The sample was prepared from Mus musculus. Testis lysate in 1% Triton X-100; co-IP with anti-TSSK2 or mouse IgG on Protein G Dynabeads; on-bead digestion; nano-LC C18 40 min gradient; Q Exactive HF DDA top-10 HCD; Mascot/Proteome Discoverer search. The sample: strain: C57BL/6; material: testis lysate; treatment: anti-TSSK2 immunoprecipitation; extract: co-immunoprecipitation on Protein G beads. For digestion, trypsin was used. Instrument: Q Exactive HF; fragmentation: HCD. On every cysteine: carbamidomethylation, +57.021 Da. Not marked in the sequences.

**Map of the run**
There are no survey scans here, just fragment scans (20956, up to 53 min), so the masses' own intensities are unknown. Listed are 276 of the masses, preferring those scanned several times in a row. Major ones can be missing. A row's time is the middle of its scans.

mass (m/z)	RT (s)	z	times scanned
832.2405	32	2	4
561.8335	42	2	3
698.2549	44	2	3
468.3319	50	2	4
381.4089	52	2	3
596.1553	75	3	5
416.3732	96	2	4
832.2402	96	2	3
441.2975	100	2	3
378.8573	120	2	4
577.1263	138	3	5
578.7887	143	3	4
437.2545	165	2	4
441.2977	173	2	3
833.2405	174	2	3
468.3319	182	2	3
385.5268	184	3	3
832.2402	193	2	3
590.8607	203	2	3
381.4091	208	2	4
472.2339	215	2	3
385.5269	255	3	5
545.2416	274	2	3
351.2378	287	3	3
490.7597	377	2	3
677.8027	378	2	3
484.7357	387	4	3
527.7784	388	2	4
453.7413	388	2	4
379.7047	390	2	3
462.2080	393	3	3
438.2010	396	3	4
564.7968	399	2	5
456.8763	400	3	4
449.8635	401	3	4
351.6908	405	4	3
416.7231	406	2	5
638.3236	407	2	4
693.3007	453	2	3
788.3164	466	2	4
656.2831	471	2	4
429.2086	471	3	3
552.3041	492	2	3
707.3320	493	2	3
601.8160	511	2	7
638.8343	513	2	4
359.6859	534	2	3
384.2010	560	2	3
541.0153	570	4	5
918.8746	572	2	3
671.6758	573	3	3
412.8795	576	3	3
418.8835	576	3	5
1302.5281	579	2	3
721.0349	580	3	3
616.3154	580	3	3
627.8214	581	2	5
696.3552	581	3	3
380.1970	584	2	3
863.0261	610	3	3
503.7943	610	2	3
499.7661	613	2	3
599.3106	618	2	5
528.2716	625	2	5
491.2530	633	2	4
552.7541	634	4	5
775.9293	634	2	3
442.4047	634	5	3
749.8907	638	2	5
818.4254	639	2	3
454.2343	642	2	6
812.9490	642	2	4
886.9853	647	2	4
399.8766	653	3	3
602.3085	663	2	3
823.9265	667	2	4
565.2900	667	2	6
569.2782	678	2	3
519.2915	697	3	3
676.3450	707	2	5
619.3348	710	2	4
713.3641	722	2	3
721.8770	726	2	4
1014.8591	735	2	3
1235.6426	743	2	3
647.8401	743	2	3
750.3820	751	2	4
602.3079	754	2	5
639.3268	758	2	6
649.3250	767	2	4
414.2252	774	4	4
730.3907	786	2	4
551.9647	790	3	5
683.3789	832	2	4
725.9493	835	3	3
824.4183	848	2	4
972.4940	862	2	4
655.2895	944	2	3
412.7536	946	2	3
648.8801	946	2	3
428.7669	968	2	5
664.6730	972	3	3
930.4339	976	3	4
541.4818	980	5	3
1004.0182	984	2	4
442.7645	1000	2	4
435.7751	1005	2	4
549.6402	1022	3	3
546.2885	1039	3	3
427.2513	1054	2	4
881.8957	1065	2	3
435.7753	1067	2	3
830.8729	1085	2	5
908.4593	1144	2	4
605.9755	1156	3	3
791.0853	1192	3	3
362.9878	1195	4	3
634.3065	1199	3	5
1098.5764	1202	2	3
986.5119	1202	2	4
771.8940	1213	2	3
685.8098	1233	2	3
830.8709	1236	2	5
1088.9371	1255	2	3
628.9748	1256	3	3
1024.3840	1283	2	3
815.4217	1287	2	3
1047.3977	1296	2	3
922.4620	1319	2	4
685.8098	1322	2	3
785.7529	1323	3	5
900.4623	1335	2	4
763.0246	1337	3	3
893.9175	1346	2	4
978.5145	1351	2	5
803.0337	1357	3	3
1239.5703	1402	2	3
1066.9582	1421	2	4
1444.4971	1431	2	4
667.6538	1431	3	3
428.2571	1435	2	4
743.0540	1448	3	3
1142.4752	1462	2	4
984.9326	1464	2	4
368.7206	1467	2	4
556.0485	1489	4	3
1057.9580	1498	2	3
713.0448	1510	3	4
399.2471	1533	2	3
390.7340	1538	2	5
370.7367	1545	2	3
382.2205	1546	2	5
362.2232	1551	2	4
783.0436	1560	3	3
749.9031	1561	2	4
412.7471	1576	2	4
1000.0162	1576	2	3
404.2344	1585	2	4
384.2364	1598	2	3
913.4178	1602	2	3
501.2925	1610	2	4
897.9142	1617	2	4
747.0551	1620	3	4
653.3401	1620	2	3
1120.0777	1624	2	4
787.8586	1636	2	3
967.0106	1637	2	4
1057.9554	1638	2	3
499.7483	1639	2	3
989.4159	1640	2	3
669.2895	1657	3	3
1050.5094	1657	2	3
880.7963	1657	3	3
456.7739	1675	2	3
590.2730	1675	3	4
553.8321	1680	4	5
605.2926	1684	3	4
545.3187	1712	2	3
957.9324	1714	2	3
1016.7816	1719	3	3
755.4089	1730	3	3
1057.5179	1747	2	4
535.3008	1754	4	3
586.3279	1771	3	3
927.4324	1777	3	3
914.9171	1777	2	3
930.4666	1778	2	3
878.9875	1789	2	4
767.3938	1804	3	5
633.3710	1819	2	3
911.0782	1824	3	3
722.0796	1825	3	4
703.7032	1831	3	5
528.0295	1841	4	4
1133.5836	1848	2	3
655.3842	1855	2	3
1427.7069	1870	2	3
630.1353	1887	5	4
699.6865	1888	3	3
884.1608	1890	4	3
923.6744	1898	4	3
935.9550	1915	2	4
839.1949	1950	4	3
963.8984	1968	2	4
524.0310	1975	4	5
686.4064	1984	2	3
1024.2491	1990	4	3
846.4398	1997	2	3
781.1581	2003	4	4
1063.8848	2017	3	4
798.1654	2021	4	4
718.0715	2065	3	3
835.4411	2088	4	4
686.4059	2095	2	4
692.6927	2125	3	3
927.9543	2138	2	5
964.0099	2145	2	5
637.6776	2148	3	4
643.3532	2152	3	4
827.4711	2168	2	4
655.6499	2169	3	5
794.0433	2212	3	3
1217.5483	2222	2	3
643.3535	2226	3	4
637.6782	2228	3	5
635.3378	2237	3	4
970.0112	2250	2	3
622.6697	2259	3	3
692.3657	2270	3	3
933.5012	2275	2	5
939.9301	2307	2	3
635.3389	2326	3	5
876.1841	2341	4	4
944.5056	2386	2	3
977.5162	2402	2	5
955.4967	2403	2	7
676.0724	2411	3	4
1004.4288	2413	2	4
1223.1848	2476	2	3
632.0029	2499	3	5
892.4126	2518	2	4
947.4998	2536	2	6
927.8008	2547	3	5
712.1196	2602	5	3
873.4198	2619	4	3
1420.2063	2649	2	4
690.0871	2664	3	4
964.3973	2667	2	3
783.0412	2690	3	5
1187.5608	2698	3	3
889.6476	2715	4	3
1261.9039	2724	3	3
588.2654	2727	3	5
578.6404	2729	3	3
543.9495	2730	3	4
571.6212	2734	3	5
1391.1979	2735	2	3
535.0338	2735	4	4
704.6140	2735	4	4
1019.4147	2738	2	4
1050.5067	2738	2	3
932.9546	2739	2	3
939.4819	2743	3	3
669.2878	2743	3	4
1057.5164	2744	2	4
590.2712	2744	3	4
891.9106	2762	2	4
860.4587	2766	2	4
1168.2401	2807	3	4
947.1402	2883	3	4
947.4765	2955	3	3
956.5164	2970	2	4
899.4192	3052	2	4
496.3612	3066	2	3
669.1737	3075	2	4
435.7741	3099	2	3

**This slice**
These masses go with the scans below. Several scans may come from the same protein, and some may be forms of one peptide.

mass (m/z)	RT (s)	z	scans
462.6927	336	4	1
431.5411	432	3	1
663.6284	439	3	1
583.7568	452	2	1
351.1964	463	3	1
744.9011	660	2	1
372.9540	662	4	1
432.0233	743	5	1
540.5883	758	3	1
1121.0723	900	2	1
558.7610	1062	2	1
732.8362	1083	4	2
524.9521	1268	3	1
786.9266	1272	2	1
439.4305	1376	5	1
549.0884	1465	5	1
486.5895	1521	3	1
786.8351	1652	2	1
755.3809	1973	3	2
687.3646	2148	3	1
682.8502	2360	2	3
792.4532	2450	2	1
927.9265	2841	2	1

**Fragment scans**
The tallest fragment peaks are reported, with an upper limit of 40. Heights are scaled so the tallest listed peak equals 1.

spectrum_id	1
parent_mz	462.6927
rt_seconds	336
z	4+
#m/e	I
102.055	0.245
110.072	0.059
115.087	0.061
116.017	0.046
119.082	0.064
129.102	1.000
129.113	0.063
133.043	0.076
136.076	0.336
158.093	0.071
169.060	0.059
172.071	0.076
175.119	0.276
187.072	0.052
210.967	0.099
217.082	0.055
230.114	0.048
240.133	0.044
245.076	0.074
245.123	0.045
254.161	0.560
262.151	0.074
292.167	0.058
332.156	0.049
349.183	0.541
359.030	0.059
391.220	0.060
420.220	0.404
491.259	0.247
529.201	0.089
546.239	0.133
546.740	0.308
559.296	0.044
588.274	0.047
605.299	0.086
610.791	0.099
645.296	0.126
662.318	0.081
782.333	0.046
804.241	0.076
Suggested sequence: RPHGCSSCDEGNAASSR, very high, 99%
Peak identities:
102.055,imm(E)
110.072,imm(H)
129.113,a1
133.043,imm(C(cam))
158.093,y1-NH3
169.060,internal EG-H2O
172.071,internal GN
175.119,y1
187.072,internal EG
217.082,internal DE-CO
230.114,internal AAS
245.076,internal DE
245.123,y2-NH3
254.161,b2
262.151,y2
332.156,y3-NH3
349.183,y3
391.220,b3
420.220,y4
491.259,y5
529.201,b9++
588.274,y6-NH3
605.299,y6
645.296,y7-NH3
662.318,y7
782.333,b7

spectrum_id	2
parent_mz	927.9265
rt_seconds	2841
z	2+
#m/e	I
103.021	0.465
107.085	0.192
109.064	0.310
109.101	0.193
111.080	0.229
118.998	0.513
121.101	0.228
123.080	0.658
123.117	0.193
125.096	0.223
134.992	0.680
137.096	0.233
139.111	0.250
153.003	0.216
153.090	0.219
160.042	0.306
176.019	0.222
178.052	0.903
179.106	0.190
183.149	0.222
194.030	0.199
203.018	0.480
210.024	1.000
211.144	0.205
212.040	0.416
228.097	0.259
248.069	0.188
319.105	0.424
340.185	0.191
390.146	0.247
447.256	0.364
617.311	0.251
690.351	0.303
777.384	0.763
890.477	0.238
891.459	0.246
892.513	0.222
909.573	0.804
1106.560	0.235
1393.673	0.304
Suggested sequence: no reliable match

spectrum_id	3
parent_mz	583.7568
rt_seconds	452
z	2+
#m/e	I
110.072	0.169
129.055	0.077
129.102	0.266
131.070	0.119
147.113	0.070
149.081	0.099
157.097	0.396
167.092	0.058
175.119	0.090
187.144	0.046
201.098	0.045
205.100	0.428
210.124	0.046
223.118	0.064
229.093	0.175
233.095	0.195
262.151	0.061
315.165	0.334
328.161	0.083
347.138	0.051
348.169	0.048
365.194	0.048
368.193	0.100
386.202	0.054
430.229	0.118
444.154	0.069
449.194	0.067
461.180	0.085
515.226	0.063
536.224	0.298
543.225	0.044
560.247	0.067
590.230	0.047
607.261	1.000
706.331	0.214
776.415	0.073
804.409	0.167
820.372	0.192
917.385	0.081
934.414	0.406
Suggested sequence: TMNNVASCNR, very high, 99%
Peak identities:
175.119,y1
201.098,internal NN-CO
205.100,a2
229.093,internal NN
233.095,b2
328.161,internal NNV
347.138,b3
444.154,b4-NH3
449.194,y3
461.180,b4
536.224,y4
543.225,b5-NH3
560.247,b5
590.230,y5-NH3
607.261,y5
706.331,y6
820.372,y7
917.385,y8-NH3
934.414,y8

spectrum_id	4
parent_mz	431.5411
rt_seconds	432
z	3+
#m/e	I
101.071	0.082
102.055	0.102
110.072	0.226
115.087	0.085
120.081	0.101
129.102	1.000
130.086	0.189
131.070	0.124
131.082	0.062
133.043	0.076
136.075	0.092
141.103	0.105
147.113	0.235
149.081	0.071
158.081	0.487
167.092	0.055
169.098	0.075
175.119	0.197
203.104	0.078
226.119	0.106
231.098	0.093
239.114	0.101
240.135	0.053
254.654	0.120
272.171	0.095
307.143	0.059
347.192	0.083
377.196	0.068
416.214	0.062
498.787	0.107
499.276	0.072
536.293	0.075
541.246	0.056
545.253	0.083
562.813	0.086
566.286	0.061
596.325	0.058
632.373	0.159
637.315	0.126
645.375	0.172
Suggested sequence: LREHSESFCK, high, 90%
Peak identities:
102.055,imm(E)
110.072,imm(H)
120.081,imm(F)
129.102,y1-H2O
130.086,y1-NH3
133.043,imm(C(cam))
147.113,y1
307.143,y2
536.293,b4
541.246,y4

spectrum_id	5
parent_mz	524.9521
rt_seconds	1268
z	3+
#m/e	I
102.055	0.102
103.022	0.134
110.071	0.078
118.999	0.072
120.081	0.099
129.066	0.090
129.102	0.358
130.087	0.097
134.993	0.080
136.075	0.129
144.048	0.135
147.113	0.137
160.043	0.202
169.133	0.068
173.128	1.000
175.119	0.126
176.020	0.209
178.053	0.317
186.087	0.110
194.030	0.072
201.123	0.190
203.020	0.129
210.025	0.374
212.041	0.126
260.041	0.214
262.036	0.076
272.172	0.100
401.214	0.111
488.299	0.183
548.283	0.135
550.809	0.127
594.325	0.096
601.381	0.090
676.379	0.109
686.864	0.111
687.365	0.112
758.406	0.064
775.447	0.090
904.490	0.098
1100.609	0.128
Suggested sequence: SLGQSPVEVKFPER, very high, 99%
Peak identities:
102.055,imm(E)
120.081,imm(F)
173.128,a2
175.119,y1
201.123,b2
401.214,y3
548.283,y4
550.809,y9++
594.325,y10++
676.379,y5
686.864,y12++
687.365,y12++ isotope
775.447,y6
904.490,y7
1100.609,y9

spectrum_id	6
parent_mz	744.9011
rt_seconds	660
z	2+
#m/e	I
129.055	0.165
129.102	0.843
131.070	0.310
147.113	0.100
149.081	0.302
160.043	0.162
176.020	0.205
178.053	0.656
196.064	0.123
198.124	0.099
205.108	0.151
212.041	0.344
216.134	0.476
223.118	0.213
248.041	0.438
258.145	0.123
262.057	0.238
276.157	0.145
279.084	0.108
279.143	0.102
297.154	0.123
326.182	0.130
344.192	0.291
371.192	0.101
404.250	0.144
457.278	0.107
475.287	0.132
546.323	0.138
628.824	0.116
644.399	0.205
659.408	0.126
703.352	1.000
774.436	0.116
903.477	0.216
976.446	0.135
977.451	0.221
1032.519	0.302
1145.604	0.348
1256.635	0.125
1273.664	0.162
Suggested sequence: SKQLEEDIAAKEK, very high, 99%
Peak identities:
129.102,y1-H2O
147.113,y1
198.124,b2-H2O
216.134,b2
258.145,y2-H2O
276.157,y2
326.182,b3-H2O
344.192,b3
371.192,internal QLE
404.250,y3
457.278,b4
475.287,y4
546.323,y5
628.824,y11-NH3++
659.408,y6
774.436,y7
903.477,y8
1032.519,y9
1145.604,y10
1256.635,y11-NH3
1273.664,y11

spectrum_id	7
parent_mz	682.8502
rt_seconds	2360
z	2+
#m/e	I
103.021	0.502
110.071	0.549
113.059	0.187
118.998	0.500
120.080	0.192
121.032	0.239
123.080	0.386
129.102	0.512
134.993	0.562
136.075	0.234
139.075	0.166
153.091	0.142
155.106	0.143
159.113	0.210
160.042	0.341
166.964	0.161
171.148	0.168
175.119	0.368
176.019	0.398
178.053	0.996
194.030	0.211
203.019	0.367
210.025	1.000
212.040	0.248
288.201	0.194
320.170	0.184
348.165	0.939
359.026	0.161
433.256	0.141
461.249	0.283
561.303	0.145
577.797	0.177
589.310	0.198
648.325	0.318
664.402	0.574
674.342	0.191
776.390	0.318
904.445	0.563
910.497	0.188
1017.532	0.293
Suggested sequence: no confident match

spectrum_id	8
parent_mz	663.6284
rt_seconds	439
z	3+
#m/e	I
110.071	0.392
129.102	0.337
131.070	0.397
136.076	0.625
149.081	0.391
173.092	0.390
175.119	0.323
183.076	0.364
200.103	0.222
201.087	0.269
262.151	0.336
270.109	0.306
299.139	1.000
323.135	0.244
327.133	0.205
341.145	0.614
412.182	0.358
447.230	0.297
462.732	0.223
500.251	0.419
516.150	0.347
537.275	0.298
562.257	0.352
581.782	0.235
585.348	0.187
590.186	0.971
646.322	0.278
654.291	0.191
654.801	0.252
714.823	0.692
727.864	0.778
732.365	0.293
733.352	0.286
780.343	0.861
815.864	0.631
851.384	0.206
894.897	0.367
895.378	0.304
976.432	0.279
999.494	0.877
Suggested sequence: EASAAMTNSSDRPCQAHR, high, 90%
Peak identities:
110.071,imm(H)
173.092,a2
175.119,y1
183.076,b2-H2O
201.087,b2
270.109,b3-H2O
341.145,b4-H2O
412.182,b5-H2O
462.732,y7++
714.823,y12++
780.343,y13++
815.864,y14++
851.384,y15++
894.897,y16++

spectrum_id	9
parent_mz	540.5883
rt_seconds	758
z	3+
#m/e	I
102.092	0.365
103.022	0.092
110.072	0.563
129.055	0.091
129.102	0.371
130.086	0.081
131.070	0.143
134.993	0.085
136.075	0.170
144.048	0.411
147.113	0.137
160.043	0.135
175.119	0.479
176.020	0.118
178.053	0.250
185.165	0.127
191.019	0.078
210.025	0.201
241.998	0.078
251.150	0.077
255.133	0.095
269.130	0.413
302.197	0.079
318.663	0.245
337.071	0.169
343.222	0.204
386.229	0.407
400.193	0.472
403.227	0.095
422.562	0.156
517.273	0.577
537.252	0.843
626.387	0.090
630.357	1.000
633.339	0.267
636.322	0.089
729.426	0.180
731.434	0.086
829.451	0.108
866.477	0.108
Suggested sequence: unidentified

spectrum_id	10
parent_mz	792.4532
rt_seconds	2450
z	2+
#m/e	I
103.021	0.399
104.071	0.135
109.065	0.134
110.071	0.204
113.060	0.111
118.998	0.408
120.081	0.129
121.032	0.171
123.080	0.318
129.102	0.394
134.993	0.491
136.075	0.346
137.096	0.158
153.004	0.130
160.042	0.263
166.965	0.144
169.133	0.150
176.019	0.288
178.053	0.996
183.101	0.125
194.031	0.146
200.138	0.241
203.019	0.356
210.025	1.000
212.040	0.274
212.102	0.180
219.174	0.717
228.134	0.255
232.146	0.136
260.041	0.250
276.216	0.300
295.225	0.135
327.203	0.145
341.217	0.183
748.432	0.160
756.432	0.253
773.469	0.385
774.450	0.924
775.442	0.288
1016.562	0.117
Suggested sequence: NLVQIAELTVENIK, low, 60%; or other, low, 40%
Peak identities:
129.102,y1-H2O
200.138,a2
228.134,b2
327.203,b3
1016.562,y9

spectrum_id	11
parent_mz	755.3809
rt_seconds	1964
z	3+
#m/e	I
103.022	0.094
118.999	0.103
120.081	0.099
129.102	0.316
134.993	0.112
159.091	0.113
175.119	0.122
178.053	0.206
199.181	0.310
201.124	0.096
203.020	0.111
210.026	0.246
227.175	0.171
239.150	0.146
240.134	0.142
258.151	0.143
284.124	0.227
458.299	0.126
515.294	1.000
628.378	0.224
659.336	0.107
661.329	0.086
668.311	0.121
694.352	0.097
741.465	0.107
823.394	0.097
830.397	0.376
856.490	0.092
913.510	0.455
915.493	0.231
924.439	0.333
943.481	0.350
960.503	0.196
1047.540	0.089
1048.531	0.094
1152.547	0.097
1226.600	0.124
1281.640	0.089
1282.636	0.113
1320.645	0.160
Suggested sequence: KAQSTEKHQEQAATSSTHHR via the M+2 peak, low, 60%; or TGEGSTVFNGAQNGVCQLIRR, very low, 10%; or other, very low, 30%
Peak identities for the leading candidate:
175.119,y1
668.311,y12-NH3++
924.439,y16++

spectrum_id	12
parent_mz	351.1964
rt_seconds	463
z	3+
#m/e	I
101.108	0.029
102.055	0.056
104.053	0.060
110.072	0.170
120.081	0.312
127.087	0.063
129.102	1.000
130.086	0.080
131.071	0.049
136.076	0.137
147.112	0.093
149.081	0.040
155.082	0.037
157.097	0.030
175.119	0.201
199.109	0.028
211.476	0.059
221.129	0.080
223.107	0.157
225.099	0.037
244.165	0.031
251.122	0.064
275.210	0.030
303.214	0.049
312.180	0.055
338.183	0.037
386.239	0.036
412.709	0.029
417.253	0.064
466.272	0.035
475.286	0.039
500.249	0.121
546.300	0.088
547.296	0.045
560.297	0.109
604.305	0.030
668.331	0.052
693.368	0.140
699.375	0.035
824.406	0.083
Suggested sequence: VKMFENKR, very high, 99%
Peak identities:
101.108,imm(K)
102.055,imm(E)
104.053,imm(M)
120.081,imm(F)
175.119,y1
303.214,y2
338.183,y5-H2O++
412.709,y6++
417.253,y3
546.300,y4
693.368,y5
824.406,y6

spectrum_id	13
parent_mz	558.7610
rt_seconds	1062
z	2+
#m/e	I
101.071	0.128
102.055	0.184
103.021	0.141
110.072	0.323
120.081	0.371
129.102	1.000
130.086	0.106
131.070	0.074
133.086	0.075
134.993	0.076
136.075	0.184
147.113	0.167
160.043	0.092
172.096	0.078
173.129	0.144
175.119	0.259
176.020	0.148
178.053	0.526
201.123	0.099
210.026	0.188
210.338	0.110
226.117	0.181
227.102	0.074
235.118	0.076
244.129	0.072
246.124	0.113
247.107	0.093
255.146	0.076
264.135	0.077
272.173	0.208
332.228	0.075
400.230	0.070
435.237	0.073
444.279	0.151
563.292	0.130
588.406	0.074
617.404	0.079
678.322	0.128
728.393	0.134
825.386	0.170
Suggested sequence: QYFDQYPR, very high, 99%
Peak identities:
101.071,a1
120.081,imm(F)
136.075,imm(Y)
175.119,y1
255.146,y2-NH3
264.135,a2
272.173,y2
435.237,y3
563.292,y4
678.322,y5
825.386,y6

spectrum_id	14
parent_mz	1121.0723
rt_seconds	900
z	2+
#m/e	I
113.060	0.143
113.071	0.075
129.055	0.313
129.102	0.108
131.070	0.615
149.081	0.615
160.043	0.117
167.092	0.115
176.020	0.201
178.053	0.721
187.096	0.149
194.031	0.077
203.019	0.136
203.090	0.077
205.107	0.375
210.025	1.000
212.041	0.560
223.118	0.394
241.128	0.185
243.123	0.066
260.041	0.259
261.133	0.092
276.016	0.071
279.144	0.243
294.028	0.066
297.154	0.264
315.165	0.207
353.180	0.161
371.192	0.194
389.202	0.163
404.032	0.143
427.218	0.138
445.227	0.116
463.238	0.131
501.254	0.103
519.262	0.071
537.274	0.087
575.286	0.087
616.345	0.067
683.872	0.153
Suggested sequence: unassigned

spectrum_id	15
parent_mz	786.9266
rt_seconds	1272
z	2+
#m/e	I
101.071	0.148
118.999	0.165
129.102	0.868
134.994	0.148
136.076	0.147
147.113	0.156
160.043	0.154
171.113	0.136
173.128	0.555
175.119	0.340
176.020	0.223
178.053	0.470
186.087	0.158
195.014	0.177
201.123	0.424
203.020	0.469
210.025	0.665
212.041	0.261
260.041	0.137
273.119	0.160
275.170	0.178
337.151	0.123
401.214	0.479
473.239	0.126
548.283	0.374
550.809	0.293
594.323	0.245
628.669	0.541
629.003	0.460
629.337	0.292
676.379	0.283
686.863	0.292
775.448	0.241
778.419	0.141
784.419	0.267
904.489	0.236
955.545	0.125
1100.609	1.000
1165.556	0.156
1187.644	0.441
Same neutral mass as scan 5, in a different charge state and at about the same time. Shared peaks include that scan's y4, y5, y6, y7, y9, y9++, y10++ and y12++.
Suggested sequence: SLGQSPVEVKFPER, very high, 99%
Peak identities:
101.071,imm(Q)
171.113,internal LG
173.128,a2
175.119,y1
186.087,internal GQ
201.123,b2
273.119,internal GQS
401.214,y3
473.239,b5
548.283,y4
550.809,y9++
594.323,y10++
676.379,y5
686.863,y12++
775.448,y6
904.489,y7
1100.609,y9
1187.644,y10

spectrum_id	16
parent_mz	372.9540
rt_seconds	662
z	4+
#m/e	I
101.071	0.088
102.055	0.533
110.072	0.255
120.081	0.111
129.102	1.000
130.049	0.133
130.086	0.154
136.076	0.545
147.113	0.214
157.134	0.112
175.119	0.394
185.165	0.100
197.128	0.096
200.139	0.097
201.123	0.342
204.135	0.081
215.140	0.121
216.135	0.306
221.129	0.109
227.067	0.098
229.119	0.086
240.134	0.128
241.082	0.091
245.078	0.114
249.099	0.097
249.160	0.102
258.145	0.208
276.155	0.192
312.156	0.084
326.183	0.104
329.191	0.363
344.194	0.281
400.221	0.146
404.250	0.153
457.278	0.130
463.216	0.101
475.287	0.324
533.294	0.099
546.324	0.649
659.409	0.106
Same neutral mass as scan 6, in a different charge state and at about the same time. The peaks in common include that scan's b3, b4, y1, y2, y3, y4, y5 and y6.
Suggested sequence: SKQLEEDIAAKEK, very high, 99%
Peak identities:
101.071,imm(Q)
102.055,imm(E)
129.102,y1-H2O
130.086,y1-NH3
147.113,y1
216.135,b2
258.145,y2-H2O
276.155,y2
326.183,b3-H2O
344.194,b3
400.221,internal AAKE
404.250,y3
457.278,b4
475.287,y4
546.324,y5
659.409,y6

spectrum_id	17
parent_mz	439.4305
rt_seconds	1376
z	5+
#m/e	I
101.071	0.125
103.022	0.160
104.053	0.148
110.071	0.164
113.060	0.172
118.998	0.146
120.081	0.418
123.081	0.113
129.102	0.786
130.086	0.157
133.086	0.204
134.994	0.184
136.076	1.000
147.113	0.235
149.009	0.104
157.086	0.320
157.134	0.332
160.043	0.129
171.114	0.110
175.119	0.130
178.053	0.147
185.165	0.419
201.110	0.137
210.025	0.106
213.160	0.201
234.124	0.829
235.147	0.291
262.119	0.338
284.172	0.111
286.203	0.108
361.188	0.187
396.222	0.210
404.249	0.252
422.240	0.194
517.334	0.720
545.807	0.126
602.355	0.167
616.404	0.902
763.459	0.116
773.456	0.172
Suggested sequence: IVYPTEKVNCLDKYWHK, low, 60%; or other, low, 40%
Peak identities:
110.071,imm(H)
129.102,y1-H2O
130.086,y1-NH3
136.076,imm(Y)
147.113,y1
185.165,a2
213.160,b2
284.172,y2

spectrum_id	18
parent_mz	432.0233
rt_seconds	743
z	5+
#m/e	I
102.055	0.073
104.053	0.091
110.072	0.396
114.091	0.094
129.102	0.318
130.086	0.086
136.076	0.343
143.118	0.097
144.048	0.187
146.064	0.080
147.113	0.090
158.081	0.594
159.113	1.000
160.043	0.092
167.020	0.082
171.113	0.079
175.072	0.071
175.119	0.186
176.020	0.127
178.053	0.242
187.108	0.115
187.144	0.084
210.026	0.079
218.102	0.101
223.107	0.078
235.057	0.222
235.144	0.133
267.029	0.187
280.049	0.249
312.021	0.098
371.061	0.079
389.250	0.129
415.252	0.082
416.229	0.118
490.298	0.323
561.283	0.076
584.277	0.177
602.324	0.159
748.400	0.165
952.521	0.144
Suggested sequence: SVDSRPQPAEHPDHLTITR, high, 90%
Peak identities:
102.055,imm(E)
110.072,imm(H)
159.113,a2
175.119,y1
187.108,b2
389.250,y3
490.298,y4
952.521,y8

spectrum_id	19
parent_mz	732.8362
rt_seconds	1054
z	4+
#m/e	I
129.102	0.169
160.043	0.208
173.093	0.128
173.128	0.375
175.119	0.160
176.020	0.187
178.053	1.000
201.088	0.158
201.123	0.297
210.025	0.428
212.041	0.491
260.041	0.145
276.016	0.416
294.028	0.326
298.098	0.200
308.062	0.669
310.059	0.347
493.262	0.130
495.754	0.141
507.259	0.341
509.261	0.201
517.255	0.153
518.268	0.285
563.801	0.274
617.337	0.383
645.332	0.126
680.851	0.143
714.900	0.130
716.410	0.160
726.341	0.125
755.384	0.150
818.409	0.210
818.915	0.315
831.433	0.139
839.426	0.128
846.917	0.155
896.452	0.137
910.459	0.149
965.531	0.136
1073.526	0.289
Suggested sequence: AEISHHISSCDDKSCIEQDVVNQTR, high, 90%
Peak identities:
173.093,a2
175.119,y1
201.088,b2
518.268,y4
617.337,y5
716.410,y6
831.433,y7
Probably mixed in: KRHEMPPHIYAITDTAYR (3+, m/z 733.71): y6 726.341, y7 839.426, y8 910.459, y9 1073.526

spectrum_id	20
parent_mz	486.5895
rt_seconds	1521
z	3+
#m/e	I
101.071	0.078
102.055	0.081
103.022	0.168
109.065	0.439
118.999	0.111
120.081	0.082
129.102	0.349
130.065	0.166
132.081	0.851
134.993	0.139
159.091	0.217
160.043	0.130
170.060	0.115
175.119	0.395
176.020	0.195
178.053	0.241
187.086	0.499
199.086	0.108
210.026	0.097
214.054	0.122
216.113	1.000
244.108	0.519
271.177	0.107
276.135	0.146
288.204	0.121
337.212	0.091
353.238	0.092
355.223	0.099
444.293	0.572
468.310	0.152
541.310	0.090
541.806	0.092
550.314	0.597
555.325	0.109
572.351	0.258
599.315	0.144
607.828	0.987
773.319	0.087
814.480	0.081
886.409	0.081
Suggested sequence: GWDERELQGVLR, very high, 99%
Peak identities:
101.071,imm(Q)
102.055,imm(E)
159.091,imm(W)
175.119,y1
216.113,a2
244.108,b2
271.177,y2-NH3
288.204,y2
444.293,y4
541.310,y9-H2O++
541.806,y9-NH3++
550.314,y9++
555.325,y5-NH3
572.351,y5
599.315,y10-NH3++
607.828,y10++
773.319,b6
814.480,y7
886.409,b7

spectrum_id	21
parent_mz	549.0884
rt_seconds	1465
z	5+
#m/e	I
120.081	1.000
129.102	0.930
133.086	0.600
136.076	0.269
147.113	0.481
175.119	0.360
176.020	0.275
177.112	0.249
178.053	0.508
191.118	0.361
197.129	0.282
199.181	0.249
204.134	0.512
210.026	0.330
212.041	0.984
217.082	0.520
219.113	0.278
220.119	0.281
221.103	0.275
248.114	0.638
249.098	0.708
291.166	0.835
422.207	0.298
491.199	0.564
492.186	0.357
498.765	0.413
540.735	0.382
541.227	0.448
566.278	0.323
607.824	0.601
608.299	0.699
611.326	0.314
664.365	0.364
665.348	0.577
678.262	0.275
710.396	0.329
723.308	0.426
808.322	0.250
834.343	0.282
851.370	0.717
Suggested sequence: FAANPNQNKNMALLSQLYHSPARR, low, 60%; or other, low, 40%
Peak identities:
120.081,imm(F)
136.076,imm(Y)
175.119,y1
191.118,a2
219.113,b2
607.824,y10++
664.365,y11++

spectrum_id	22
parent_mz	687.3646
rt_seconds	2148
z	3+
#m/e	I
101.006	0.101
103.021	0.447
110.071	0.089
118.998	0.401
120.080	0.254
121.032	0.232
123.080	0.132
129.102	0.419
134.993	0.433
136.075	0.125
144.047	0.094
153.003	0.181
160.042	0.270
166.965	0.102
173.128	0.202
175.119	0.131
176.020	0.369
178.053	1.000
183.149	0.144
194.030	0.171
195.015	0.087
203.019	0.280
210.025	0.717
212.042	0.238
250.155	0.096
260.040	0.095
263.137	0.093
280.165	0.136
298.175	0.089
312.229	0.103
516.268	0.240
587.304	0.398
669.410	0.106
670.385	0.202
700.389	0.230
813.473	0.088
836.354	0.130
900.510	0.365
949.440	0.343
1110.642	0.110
Suggested sequence: KMDEQGFLPISLIAGFHR via the M+1 peak, high, 90%
Peak identities:
110.071,imm(H)
120.080,imm(F)
175.119,y1
280.165,internal PIS-H2O
298.175,internal PIS
516.268,y4
587.304,y5
700.389,y6
813.473,y7
836.354,b7
900.510,y8
949.440,b8
1110.642,y10

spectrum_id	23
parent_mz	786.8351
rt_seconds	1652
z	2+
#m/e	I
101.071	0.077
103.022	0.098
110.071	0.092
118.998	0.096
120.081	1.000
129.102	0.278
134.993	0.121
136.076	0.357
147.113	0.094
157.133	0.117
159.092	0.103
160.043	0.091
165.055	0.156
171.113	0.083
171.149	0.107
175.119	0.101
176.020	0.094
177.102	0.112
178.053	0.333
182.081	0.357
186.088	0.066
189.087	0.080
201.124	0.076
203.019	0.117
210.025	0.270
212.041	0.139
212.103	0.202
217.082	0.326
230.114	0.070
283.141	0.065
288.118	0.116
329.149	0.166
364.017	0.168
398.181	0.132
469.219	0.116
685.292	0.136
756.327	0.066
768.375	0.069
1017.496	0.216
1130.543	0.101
Suggested sequence: SEAPNWATQDSGFY, high, 90%
Peak identities:
101.071,imm(Q)
120.081,imm(F)
136.076,imm(Y)
159.092,imm(W)
182.081,y1
189.087,a2
212.103,internal PN
217.082,b2
230.114,internal TQ
283.141,internal APN
288.118,b3
329.149,y2
398.181,internal PNW
469.219,internal APNW
685.292,b6
756.327,b7

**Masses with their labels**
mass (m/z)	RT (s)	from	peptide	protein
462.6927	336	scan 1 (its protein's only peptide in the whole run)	RPHGCSSCDEGNAASSR	Trim71 (rests on one peptide)
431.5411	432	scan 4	LREHSESFCK	Cdc42bpb
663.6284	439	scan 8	EASAAMTNSSDRPCQAHR	Spats2
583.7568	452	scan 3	TMNNVASCNR	Trafd1
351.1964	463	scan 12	VKMFENKR	Tjp1
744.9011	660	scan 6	SKQLEEDIAAKEK	Tpm1
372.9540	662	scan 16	SKQLEEDIAAKEK	Tpm1
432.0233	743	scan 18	SVDSRPQPAEHPDHLTITR	Cep170
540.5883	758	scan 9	unlabelled	-
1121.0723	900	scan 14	unlabelled	-
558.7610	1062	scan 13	QYFDQYPR	Tjp1
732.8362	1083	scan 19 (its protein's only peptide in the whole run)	AEISHHISSCDDKSCIEQDVVNQTR	Gtsf1 (rests on one peptide)
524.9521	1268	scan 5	SLGQSPVEVKFPER	Dpep3
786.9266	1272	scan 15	SLGQSPVEVKFPER	Dpep3
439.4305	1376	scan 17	IVYPTEKVNCLDKYWHK (uncertain)	Lasp1, if the peptide is right
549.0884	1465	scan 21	FAANPNQNKNMALLSQLYHSPARR (uncertain)	Elavl1, if the peptide is right
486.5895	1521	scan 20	GWDERELQGVLR	Dpep3
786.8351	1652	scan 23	SEAPNWATQDSGFY	Eif3e
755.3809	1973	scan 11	KAQSTEKHQEQAATSSTHHR via the M+2 peak (uncertain)	Cep170, if the peptide is right
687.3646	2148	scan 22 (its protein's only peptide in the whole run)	KMDEQGFLPISLIAGFHR via the M+1 peak	Larp1b (rests on one peptide)
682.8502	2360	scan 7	unlabelled	-
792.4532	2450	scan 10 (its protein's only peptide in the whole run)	NLVQIAELTVENIK (uncertain)	Predicted gene, 61610 (A0ABA7IXF1), if the peptide is right (rests on one peptide)
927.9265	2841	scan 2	unlabelled	-

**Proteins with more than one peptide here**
- Scans 5, 15 and 20: 2 peptides of Dipeptidase 3 (Dpep3, Q9DA79). These scans cover residues 384-395 and 412-425 of its 493 residues.
- Scans 12 and 13: 2 peptides of Tight junction protein 1 (Tjp1, P39447). These scans cover residues 1189-1196 and 1267-1274 of its 1745 residues.